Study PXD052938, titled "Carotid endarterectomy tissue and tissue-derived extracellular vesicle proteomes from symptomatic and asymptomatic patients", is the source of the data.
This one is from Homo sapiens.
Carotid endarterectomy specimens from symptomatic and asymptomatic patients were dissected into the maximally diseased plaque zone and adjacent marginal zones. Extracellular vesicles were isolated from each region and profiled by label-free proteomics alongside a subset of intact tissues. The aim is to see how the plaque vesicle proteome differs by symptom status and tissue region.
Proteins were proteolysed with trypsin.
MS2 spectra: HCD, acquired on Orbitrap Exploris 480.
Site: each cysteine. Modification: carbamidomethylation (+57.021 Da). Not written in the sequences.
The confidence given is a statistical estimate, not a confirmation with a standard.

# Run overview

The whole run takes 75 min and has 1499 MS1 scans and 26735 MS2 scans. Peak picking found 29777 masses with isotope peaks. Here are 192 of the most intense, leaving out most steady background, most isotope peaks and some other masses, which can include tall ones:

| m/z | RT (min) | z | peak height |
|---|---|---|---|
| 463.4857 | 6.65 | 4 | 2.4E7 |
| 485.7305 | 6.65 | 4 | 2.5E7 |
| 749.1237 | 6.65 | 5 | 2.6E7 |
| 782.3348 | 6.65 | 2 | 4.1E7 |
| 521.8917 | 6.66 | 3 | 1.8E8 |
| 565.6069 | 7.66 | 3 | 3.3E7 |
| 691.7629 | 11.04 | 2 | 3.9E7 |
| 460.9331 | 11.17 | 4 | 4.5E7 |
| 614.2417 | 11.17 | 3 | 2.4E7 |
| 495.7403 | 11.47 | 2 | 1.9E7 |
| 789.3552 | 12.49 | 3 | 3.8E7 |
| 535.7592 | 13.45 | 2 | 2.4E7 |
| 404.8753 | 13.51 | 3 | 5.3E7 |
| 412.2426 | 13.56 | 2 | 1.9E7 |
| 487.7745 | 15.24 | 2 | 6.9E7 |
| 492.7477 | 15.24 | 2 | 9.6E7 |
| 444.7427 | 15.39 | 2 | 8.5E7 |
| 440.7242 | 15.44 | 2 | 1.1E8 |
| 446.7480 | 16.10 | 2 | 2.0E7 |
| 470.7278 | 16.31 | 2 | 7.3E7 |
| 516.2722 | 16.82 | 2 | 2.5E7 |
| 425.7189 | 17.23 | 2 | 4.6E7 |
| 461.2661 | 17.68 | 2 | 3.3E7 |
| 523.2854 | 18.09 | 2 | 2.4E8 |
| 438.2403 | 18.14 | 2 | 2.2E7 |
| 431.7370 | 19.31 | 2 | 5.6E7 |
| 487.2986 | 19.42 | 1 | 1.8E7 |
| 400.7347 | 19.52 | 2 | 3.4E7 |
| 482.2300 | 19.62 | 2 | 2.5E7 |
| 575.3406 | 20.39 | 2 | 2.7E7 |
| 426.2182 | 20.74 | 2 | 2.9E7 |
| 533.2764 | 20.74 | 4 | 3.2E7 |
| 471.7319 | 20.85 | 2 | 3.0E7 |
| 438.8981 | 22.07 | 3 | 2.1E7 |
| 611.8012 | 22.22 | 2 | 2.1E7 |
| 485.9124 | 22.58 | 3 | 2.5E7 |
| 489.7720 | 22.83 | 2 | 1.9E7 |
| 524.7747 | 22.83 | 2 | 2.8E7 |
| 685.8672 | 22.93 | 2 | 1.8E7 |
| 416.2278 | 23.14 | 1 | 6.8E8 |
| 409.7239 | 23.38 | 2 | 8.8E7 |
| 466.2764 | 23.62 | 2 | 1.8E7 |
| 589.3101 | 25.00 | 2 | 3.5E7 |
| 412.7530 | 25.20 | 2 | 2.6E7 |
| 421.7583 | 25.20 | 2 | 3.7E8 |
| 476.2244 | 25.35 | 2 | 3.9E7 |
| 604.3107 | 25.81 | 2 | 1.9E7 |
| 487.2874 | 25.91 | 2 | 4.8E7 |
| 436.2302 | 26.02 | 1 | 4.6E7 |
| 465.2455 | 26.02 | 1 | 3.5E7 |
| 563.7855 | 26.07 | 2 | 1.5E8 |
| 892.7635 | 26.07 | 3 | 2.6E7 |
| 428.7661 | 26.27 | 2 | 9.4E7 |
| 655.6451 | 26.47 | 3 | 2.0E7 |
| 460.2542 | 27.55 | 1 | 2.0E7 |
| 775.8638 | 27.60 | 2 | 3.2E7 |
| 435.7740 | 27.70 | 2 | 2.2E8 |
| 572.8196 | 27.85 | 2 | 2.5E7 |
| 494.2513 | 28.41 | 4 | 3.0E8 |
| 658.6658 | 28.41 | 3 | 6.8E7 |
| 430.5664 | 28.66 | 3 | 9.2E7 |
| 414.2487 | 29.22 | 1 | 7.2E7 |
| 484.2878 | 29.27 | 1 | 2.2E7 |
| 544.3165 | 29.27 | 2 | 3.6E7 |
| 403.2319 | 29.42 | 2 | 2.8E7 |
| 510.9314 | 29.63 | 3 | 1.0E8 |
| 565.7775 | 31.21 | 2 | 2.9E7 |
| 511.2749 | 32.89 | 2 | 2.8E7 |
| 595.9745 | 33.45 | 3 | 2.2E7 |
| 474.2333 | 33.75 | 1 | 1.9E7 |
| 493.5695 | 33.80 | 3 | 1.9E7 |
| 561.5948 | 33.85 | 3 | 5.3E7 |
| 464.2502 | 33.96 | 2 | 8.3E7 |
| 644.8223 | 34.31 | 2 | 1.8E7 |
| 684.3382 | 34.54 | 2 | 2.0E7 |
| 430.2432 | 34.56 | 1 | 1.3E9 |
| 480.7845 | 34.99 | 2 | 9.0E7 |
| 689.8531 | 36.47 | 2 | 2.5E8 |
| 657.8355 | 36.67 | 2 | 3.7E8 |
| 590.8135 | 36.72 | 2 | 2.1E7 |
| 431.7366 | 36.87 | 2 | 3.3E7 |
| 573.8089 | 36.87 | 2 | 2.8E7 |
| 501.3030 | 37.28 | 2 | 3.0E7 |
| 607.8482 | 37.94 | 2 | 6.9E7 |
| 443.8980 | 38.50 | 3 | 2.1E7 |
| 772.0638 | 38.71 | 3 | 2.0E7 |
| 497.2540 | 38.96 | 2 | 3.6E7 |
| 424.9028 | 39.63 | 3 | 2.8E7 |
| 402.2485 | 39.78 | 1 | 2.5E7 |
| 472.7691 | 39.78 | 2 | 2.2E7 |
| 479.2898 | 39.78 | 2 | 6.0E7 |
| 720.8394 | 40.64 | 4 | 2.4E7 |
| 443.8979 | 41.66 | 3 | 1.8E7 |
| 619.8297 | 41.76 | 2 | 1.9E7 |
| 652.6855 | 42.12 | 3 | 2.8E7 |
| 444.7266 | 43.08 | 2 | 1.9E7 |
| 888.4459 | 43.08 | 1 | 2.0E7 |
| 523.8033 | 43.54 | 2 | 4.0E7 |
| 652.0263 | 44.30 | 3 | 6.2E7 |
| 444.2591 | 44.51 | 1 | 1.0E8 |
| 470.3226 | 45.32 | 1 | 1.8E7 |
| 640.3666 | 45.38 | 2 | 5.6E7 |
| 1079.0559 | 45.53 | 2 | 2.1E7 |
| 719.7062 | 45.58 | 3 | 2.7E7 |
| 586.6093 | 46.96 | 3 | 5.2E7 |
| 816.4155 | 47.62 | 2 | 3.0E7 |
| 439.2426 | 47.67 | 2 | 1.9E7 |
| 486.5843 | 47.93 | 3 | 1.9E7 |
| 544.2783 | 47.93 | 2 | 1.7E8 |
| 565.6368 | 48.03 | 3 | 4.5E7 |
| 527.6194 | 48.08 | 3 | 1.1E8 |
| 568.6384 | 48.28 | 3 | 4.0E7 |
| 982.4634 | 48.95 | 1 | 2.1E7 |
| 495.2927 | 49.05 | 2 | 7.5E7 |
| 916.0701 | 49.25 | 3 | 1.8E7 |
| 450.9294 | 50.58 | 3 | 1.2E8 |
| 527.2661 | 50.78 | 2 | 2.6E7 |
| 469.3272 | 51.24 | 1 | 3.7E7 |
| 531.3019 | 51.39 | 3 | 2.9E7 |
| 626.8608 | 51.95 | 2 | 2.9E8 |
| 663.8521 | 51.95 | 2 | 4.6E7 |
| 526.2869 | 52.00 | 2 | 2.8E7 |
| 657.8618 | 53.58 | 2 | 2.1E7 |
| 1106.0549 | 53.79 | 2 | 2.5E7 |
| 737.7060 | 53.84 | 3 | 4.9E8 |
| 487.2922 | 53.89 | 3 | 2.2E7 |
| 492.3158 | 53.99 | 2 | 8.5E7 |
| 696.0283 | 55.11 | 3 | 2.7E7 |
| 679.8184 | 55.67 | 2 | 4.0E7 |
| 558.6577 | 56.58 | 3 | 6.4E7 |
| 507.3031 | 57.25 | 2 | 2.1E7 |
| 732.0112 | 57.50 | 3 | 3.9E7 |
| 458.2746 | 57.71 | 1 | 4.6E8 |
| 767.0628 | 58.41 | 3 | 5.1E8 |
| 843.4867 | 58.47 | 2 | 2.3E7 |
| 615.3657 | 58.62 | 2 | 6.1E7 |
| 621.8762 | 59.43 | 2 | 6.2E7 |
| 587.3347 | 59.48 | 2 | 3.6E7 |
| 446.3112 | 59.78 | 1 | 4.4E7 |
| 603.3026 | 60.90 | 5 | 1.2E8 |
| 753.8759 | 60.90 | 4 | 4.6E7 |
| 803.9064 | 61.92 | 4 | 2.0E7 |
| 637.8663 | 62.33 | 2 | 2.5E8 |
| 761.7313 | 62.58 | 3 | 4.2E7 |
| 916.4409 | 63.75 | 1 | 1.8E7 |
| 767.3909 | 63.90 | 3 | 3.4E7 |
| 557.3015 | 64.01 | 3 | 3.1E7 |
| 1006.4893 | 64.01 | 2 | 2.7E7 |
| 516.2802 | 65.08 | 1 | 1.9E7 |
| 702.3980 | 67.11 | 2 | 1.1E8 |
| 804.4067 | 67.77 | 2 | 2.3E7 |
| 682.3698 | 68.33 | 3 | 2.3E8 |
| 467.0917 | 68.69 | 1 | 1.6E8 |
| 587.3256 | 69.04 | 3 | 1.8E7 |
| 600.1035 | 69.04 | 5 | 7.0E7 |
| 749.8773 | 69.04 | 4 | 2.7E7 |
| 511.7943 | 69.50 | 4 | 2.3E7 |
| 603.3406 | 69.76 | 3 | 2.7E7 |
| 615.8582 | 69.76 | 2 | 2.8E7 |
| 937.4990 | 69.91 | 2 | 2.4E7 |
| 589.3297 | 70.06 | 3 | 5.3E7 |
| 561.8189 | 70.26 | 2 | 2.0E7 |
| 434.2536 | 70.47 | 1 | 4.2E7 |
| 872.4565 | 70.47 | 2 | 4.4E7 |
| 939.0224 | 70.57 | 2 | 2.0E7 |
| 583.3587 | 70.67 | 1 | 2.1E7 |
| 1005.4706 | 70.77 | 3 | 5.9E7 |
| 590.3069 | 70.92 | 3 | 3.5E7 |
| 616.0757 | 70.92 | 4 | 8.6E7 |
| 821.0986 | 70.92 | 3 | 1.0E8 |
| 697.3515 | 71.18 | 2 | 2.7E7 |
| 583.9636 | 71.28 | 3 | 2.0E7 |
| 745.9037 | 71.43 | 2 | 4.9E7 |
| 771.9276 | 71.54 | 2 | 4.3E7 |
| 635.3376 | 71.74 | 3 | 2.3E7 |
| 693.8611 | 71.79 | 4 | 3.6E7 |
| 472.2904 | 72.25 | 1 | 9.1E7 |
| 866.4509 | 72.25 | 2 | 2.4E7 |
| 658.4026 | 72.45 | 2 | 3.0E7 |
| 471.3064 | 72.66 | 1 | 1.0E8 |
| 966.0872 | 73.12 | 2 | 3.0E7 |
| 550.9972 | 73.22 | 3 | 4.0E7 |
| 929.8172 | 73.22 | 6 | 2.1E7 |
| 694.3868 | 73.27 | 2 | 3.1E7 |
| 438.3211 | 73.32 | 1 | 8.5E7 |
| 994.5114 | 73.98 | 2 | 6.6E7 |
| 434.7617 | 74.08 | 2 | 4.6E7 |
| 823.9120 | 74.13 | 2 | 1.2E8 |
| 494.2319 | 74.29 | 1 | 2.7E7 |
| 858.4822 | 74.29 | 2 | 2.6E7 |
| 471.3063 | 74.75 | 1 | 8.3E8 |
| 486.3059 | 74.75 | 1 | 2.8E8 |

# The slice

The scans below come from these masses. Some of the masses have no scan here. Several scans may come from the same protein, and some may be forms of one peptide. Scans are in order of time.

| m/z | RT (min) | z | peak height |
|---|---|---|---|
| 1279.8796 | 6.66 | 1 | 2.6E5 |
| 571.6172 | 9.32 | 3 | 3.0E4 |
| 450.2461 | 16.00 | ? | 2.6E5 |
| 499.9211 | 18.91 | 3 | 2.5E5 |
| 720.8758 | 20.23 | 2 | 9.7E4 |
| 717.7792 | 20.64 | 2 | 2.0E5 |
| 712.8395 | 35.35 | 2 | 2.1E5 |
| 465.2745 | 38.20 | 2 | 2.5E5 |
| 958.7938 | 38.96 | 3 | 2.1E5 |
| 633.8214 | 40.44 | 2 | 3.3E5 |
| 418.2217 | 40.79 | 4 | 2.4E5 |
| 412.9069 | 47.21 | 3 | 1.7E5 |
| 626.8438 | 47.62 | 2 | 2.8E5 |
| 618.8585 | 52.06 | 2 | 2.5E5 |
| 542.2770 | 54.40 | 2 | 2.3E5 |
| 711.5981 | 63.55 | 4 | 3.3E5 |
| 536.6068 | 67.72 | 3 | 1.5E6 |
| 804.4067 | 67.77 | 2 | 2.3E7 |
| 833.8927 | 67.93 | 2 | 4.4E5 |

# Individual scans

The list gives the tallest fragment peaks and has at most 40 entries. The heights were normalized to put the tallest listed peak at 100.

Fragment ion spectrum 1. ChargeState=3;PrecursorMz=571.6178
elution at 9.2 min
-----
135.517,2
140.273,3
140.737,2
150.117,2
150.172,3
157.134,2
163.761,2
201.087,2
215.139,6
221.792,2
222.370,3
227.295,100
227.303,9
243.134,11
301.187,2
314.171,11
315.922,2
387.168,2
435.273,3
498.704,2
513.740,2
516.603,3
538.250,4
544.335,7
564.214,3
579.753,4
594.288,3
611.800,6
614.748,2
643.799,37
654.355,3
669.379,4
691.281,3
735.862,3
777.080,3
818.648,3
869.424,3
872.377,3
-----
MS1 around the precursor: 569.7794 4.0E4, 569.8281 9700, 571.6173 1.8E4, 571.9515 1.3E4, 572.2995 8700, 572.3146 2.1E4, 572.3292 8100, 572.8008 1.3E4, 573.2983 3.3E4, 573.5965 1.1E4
Match: LEAIPNSGM(ox)DHTQRK
Conf.: good, 90%
Peak identities: {"y5": 669.379, "y9++": 538.250, "y11++": 643.799, "y13++": 735.862, "b2": 243.134, "b3": 314.171, "y11-CH4SO++": 611.800, "a2": 215.139}

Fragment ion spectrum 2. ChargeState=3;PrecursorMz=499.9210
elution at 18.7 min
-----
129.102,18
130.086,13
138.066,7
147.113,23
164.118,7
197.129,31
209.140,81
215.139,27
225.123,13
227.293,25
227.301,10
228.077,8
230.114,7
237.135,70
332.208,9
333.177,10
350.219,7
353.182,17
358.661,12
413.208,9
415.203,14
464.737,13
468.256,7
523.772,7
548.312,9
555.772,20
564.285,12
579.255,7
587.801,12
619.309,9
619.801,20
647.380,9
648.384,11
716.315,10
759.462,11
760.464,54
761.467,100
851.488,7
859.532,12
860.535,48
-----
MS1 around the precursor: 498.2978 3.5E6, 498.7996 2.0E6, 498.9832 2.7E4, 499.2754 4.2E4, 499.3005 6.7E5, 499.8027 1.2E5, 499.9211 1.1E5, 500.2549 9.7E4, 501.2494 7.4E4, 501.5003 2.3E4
Match: ELQQAVLHM(ox)EQR
Conf.: good, 90%
Peak identities: {"y4": 579.255, "y5": 716.315, "y5++": 358.661, "y6++": 415.203, "y7++": 464.737, "y9++": 564.285, "y9-NH3++": 555.772, "y10-H2O++": 619.309, "y10-NH3++": 619.801, "b2-H2O": 225.123, "b3-H2O": 353.182, "a2": 215.139, "internal VLH": 350.219}

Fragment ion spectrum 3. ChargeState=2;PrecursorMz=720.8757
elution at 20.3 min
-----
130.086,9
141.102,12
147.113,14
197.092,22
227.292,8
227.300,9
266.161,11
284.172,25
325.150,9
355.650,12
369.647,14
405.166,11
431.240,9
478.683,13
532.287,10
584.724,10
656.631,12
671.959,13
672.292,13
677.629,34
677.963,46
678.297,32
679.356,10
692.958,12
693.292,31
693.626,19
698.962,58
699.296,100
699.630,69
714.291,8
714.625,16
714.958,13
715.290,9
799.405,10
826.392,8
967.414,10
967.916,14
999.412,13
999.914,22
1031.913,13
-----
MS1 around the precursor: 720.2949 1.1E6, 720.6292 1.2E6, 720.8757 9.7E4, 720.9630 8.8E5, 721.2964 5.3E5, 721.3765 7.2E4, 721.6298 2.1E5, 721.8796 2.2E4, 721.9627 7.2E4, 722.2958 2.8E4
Match: not identified

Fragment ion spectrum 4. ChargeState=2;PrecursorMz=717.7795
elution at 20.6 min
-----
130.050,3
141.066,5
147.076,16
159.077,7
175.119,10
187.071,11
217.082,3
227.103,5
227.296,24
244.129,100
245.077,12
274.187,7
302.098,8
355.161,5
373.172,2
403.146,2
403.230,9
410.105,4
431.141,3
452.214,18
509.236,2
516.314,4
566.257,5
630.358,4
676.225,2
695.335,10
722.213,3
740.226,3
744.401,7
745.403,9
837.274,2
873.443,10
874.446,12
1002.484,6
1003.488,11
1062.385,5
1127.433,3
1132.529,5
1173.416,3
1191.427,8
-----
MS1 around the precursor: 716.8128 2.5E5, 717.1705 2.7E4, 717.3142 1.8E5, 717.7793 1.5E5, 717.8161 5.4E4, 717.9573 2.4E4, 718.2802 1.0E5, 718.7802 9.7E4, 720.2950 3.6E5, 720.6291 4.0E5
Match: DM(ox)M(ox)SEGGPPGAEPQ
Conf.: good, 90%
Peak identities: {"y1": 147.076, "y2": 244.129, "y3": 373.172, "y7": 695.335, "b3": 410.105, "b7": 740.226, "b8": 837.274, "b11": 1062.385, "b12": 1191.427, "y1-NH3": 130.050, "y2-NH3": 227.103, "y3-H2O": 355.161, "b7-CH4SO": 676.225, "b7-H2O": 722.213, "b12-CH4SO": 1127.433, "b12-H2O": 1173.416, "internal SE": 217.082, "internal PPGAE": 452.214}
Another precursor seems to contribute: GEDEEENNLEVR, 2+, precursor 716.81. Ions: y1 175.119, b2 187.071, y2 274.187, b3 302.098, y3 403.230, b4 431.141, y4 516.314, y5 630.358, y6 744.401, y7 873.443, y8 1002.484

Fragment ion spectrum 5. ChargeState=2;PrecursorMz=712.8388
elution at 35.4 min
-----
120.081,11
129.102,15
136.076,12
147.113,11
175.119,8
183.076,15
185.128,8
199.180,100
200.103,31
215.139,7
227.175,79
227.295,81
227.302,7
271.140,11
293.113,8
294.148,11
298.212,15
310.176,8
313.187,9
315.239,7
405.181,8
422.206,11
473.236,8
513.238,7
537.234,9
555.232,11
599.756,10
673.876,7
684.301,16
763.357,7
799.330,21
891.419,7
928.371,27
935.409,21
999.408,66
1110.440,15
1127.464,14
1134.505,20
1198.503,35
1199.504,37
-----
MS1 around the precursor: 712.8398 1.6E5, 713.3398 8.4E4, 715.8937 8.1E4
Match: LLAQAEDFDQM(ox)K
Conf.: firm, 99%
Peak identities: {"y1": 147.113, "y2": 294.148, "y3": 422.206, "y4": 537.234, "y5": 684.301, "y6": 799.330, "y7": 928.371, "y8": 999.408, "y9": 1127.464, "y10": 1198.503, "y10++": 599.756, "b2": 227.175, "b3": 298.212, "y1-H2O": 129.102, "y3-NH3": 405.181, "y4-CH4SO": 473.236, "y8-CH4SO": 935.409, "y9-NH3": 1110.440, "y9-H2O++": 555.232, "y10-CH4SO": 1134.505, "a2": 199.180, "internal LA": 185.128, "internal AQ": 200.103, "internal AQA": 271.140, "internal LAQ": 313.187, "imm. F": 120.081, "y10 M+1": 1199.504}

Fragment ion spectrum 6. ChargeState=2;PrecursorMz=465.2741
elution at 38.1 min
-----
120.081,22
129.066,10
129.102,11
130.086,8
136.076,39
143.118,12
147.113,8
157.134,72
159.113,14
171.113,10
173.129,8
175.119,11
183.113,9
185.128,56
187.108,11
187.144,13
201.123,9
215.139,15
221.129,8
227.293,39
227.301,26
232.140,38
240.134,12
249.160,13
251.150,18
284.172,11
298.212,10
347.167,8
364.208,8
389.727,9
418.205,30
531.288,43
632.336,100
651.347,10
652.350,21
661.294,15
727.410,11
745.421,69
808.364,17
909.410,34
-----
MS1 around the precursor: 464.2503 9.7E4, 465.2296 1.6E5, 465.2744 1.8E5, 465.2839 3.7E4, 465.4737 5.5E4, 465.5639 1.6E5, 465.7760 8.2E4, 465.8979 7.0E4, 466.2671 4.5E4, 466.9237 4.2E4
Match: ALLTLADGR
Conf.: firm, 99%
Peak identities: {"y1": 175.119, "y2": 232.140, "y3": 347.167, "y4": 418.205, "y5": 531.288, "y6": 632.336, "y7": 745.421, "b2": 185.128, "b3": 298.212, "y7-H2O": 727.410, "y7-H2O++": 364.208, "a2": 157.134, "internal LT-CO": 187.144, "internal LT": 215.139}

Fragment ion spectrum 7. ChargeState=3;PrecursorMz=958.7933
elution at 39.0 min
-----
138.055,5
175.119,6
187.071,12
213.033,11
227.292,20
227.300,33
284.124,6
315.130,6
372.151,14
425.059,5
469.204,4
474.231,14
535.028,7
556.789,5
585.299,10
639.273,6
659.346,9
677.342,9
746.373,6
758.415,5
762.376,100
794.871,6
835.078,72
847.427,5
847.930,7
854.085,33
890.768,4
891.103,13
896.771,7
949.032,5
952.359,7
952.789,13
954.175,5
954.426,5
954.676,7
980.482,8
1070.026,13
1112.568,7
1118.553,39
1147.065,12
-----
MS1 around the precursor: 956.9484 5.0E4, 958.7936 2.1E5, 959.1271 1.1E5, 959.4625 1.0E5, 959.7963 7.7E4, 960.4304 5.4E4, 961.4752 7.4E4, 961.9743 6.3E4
Match: GEQGPP(ox)GPP(ox)GFQGLP(ox)GPSGPAGEVGKP(ox)GER
Conf.: fair, 75%
Competing matches: something else [speculative, 25%]
Peak identities: {"y1": 175.119, "y4": 474.231, "y6": 659.346, "y7": 758.415, "y11": 1112.568, "y11++": 556.789, "y12++": 585.299, "y14++": 677.342, "y16++": 762.376, "y18++": 847.427, "y22++": 1070.026, "y23++": 1118.553, "y24++": 1147.065, "y27+++": 854.085, "y28+++": 896.771, "b2": 187.071, "b3": 315.130, "b4": 372.151, "b5": 469.204, "b7": 639.273, "parent-H2O+++": 952.789, "y18++ M+1": 847.930}

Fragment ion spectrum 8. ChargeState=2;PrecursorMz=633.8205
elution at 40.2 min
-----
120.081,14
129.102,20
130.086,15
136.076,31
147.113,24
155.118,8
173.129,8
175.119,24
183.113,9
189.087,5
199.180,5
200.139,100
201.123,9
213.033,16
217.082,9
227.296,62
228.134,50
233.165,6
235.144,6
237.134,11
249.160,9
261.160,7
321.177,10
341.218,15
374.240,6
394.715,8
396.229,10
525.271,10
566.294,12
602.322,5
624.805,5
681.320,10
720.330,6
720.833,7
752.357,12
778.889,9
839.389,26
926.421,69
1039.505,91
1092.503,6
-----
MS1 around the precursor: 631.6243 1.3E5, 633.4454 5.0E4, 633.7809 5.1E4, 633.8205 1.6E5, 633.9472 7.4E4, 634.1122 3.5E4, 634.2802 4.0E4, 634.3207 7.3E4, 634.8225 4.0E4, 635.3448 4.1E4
Match: NILSSADYVER
Conf.: firm, 99%
Peak identities: {"y1": 175.119, "y4": 566.294, "y5": 681.320, "y6": 752.357, "y7": 839.389, "y8": 926.421, "y9": 1039.505, "b2": 228.134, "b3": 341.218, "a2": 200.139, "internal LS-CO": 173.129, "internal LS-H2O": 183.113, "internal LS": 201.123, "imm. Y": 136.076}

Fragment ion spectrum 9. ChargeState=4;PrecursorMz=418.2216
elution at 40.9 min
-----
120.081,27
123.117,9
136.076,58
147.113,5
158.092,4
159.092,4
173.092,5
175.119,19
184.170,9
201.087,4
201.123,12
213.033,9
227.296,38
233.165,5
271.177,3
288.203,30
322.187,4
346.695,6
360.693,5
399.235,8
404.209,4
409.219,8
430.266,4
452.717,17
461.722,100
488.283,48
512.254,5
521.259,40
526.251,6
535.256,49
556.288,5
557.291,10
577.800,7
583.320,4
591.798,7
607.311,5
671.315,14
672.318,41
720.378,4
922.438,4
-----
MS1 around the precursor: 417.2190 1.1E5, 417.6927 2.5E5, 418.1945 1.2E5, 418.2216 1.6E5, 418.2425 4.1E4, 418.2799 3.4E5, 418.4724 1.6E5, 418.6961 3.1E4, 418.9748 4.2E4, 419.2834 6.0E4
Match: ERLPSHSDFLAELR
Conf.: firm, 99%
Peak identities: {"y1": 175.119, "y2": 288.203, "y4": 488.283, "b3": 399.235, "b5": 583.320, "b6": 720.378, "b6++": 360.693, "b7++": 404.209, "b8": 922.438, "b8++": 461.722, "b9++": 535.256, "b10++": 591.798, "y1-NH3": 158.092, "y2-NH3": 271.177, "b8-H2O++": 452.717, "b9-H2O++": 526.251, "parent+++": 557.291, "internal AE-CO": 173.092, "internal AE": 201.087, "imm. F": 120.081}

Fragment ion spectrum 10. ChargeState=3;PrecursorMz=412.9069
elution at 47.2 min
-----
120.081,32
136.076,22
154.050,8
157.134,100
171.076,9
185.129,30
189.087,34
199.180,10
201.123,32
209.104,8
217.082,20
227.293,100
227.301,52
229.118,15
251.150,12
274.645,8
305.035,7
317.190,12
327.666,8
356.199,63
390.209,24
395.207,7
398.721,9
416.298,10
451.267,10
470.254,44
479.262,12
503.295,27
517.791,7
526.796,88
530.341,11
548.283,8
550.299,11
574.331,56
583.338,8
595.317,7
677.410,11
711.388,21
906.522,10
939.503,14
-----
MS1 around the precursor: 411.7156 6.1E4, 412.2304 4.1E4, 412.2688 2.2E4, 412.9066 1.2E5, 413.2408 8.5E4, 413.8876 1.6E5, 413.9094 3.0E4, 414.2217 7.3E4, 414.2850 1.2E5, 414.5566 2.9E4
Match: ALLDLHALGSAR
Conf.: firm, 99%
Peak identities: {"y4": 390.209, "y5": 503.295, "y6": 574.331, "y7": 711.388, "y7++": 356.199, "y9": 939.503, "y9++": 470.254, "y10++": 526.796, "y11++": 583.338, "b2": 185.129, "y10-H2O++": 517.791, "a2": 157.134, "internal LD-CO": 201.123, "internal HA": 209.104, "internal LD": 229.118, "internal LH": 251.150, "internal LDLH": 479.262}

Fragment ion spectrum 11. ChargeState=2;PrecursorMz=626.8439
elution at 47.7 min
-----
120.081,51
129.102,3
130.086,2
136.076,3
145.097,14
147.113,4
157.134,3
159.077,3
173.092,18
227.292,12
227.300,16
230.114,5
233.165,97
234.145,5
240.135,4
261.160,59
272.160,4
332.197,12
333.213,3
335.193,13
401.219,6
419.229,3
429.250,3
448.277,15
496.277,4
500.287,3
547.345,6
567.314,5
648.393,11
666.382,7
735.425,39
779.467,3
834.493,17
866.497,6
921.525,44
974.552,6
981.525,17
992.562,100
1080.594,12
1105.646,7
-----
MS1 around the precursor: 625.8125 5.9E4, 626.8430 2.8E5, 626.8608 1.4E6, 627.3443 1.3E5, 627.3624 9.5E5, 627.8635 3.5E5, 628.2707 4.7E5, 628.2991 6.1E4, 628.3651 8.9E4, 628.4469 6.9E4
Match: TAVDSLVAYSVK
Conf.: firm, 99%
Peak identities: {"y1": 147.113, "y3": 333.213, "y4": 496.277, "y5": 567.314, "y6": 666.382, "y7": 779.467, "y8": 866.497, "y9": 981.525, "y10": 1080.594, "b2": 173.092, "b3": 272.160, "y1-H2O": 129.102, "y1-NH3": 130.086, "a2": 145.097, "imm. Y": 136.076}
Another precursor seems to contribute: FLASVSTVLTSK, 2+, precursor 626.86. Ions: y2 234.145, b2 261.160, b3 332.197, y3 335.193, b4 419.229, y4 448.277, y5 547.345, y6 648.393, y7 735.425, y8 834.493, y9 921.525, y10 992.562, y11 1105.646

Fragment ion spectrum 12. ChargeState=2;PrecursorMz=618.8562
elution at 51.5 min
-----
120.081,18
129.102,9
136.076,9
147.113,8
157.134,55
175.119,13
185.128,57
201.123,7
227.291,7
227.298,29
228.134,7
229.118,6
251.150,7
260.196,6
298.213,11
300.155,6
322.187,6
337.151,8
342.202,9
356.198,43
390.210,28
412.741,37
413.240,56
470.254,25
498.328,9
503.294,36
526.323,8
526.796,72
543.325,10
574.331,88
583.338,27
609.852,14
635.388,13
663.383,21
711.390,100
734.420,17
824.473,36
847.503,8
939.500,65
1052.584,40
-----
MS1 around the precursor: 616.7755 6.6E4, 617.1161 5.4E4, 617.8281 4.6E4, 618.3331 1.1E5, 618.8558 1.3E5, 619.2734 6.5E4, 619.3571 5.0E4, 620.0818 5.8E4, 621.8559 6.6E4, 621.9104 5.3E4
The same neutral mass as scan 10, at another charge, but 4 min later. Recurring here: that scan's y5, y6, y7, y7++, y9, y9++, y10++ and y11++.
Match: ALLDLHALGSAR
Conf.: firm, 99%
Peak identities: {"y1": 175.119, "y4": 390.210, "y5": 503.294, "y6": 574.331, "y7": 711.390, "y7++": 356.198, "y8": 824.473, "y8++": 412.741, "y9": 939.500, "y9++": 470.254, "y10": 1052.584, "y10++": 526.796, "y11++": 583.338, "b2": 185.128, "b3": 298.213, "b4": 413.240, "b5": 526.323, "b6": 663.383, "b7": 734.420, "b8": 847.503, "a2": 157.134, "a5": 498.328, "a6": 635.388, "parent-H2O++": 609.852, "internal LD-CO": 201.123, "internal LD": 229.118, "internal LH": 251.150, "internal LHA": 322.187, "internal LLD": 342.202}

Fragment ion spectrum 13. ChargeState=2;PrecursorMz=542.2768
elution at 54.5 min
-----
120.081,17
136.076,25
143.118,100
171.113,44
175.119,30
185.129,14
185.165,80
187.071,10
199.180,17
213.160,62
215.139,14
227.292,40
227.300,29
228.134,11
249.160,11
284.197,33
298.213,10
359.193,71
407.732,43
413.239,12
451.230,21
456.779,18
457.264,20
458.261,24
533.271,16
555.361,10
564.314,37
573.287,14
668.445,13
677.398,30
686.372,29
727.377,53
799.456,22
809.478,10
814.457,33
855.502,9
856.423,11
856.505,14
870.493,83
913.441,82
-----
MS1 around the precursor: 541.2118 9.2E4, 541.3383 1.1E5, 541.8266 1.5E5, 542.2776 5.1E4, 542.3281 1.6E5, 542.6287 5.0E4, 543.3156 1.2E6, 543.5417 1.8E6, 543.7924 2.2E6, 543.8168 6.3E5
Match: GLGEYLFER
Conf.: firm, 99%
Peak identities: {"y1": 175.119, "y3": 451.230, "y4": 564.314, "y5": 727.377, "y6": 856.423, "y7": 913.441, "b2": 171.113, "b3": 228.134, "a2": 143.118, "parent-H2O++": 533.271, "imm. F": 120.081, "imm. Y": 136.076}

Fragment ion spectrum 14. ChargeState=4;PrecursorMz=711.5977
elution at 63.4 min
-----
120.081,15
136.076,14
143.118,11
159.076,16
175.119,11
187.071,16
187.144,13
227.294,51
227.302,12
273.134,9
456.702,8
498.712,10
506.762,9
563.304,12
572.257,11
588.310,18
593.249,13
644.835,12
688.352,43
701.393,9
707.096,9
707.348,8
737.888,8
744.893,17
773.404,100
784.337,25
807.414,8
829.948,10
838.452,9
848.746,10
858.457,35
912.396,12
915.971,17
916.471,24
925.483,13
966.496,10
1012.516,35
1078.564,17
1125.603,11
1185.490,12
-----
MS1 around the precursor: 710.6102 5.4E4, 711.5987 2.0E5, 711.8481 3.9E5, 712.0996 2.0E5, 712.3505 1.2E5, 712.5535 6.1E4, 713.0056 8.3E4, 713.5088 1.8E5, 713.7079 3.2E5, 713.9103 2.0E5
Match: NWRDPDQTDGLGLSYLSSHIANVER
Conf.: firm, 99%
Peak identities: {"y1": 175.119, "y5": 588.310, "y6": 701.393, "y7": 838.452, "y8": 925.483, "y9": 1012.516, "y9++": 506.762, "y10": 1125.603, "y10++": 563.304, "y11++": 644.835, "y12++": 688.352, "y13++": 744.893, "y14++": 773.404, "y15++": 829.948, "y16++": 858.457, "y17++": 915.971, "y18++": 966.496, "b4": 572.257, "b6": 784.337, "b7": 912.396, "b7++": 456.702, "b10": 1185.490, "b10++": 593.249, "b8-NH3++": 498.712, "a2": 273.134, "parent-H2O++++": 707.096, "parent-NH3++++": 707.348, "imm. Y": 136.076, "y17++ M+1": 916.471}

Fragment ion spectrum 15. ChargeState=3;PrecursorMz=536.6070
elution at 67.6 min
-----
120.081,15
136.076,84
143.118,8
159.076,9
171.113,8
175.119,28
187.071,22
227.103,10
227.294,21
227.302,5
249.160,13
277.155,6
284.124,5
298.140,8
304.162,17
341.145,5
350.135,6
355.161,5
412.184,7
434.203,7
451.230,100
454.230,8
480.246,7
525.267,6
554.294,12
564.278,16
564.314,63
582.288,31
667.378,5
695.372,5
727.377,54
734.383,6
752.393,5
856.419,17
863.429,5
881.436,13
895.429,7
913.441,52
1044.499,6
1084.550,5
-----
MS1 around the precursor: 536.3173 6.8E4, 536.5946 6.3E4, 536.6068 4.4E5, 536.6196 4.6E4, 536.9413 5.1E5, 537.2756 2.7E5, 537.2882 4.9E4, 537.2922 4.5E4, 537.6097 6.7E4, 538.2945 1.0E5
Relative to scan 13, this peptide measures about 524.26 Da heavier. Shared peaks include that scan's y1, y3, y4, y5, y6 and y7. Shifted by that mass: that scan's b2 to 695.372 (b8 here), b3 to 752.393 (b9 here).
Match: LGGPEAGLGEYLFER
Conf.: firm, 99%
Peak identities: {"y1": 175.119, "y2": 304.162, "y3": 451.230, "y4": 564.314, "y5": 727.377, "y6": 856.419, "y7": 913.441, "b2": 171.113, "b5": 454.230, "b6": 525.267, "b7": 582.288, "b8": 695.372, "b9": 752.393, "b10": 881.436, "b11": 1044.499, "y3-NH3": 434.203, "y7-H2O": 895.429, "b7-H2O": 564.278, "b9-H2O": 734.383, "b10-H2O": 863.429, "a2": 143.118, "a7": 554.294, "a8": 667.378, "internal GE-CO": 159.076, "internal GE": 187.071, "internal PE": 227.103, "internal YL-CO": 249.160, "internal YL": 277.155, "internal GPE": 284.124, "internal PEA": 298.140, "internal GGPE": 341.145, "internal GEY": 350.135, "internal GPEA": 355.161, "imm. F": 120.081, "imm. Y": 136.076}

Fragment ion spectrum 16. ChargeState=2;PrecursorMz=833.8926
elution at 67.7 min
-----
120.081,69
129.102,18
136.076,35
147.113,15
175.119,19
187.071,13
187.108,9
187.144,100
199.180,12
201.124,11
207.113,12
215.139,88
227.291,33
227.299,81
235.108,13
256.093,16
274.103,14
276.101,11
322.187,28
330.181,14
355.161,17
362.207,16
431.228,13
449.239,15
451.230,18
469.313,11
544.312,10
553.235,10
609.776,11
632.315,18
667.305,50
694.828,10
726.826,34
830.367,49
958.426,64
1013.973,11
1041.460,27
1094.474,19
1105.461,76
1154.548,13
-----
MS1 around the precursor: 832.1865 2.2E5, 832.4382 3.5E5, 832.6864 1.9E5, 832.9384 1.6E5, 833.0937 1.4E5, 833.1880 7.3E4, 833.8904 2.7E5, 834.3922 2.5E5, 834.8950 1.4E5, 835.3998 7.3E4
Match: TLFSLM(ox)QYSEEFR
Conf.: firm, 99%
Peak identities: {"y1": 175.119, "y2": 322.187, "y3": 451.230, "y5": 667.305, "y6": 830.367, "y7": 958.426, "y8": 1105.461, "y8++": 553.235, "y9++": 609.776, "y11++": 726.826, "b2": 215.139, "b3": 362.207, "b4": 449.239, "y8-CH4SO": 1041.460, "y9-CH4SO": 1154.548, "y11-CH4SO++": 694.828, "b4-H2O": 431.228, "b5-H2O": 544.312, "a2": 187.144, "internal SL": 201.124, "internal FS-CO": 207.113, "internal FS": 235.108, "internal M(ox)Q": 276.101, "imm. F": 120.081, "imm. Y": 136.076}

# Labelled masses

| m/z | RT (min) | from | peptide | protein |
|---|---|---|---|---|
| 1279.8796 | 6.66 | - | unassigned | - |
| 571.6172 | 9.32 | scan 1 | LEAIPNSGM(ox)DHTQRK | SLC44A1 |
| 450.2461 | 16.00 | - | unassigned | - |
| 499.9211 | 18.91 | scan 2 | ELQQAVLHM(ox)EQR | NUCB1 |
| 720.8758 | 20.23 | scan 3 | unassigned | - |
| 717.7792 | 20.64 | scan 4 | DM(ox)M(ox)SEGGPPGAEPQ | ITGAM |
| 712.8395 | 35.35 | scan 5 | LLAQAEDFDQM(ox)K | ATP6V0D2 |
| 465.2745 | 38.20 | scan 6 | ALLTLADGR | ANXA3 |
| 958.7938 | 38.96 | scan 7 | GEQGPP(ox)GPP(ox)GFQGLP(ox)GPSGPAGEVGKP(ox)GER (uncertain) | COL1A2, if the peptide is right |
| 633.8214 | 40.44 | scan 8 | NILSSADYVER | STX4 |
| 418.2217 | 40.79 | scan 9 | ERLPSHSDFLAELR | ITGAM |
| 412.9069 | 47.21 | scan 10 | ALLDLHALGSAR | FTL |
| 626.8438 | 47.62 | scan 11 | TAVDSLVAYSVK | CKAP4 |
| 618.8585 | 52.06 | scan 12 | ALLDLHALGSAR | FTL |
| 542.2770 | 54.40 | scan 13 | GLGEYLFER | FTL |
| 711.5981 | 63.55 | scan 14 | NWRDPDQTDGLGLSYLSSHIANVER | GSN |
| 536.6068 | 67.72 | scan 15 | LGGPEAGLGEYLFER | FTL |
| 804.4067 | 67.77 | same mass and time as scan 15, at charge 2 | LGGPEAGLGEYLFER | FTL |
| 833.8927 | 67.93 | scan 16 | TLFSLM(ox)QYSEEFR | ITGAM |

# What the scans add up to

- Scans 4, 9 and 16: 3 peptides of Integrin alpha-M (ITGAM, P11215). These scans cover residues 185-197, 1002-1015 and 1139-1152 of its 1152 residues.
- Scans 10, 12, 13 and 15: 3 peptides of Ferritin light chain (FTL, P02792). These scans cover residues 110-121 and 155-169 of its 175 residues.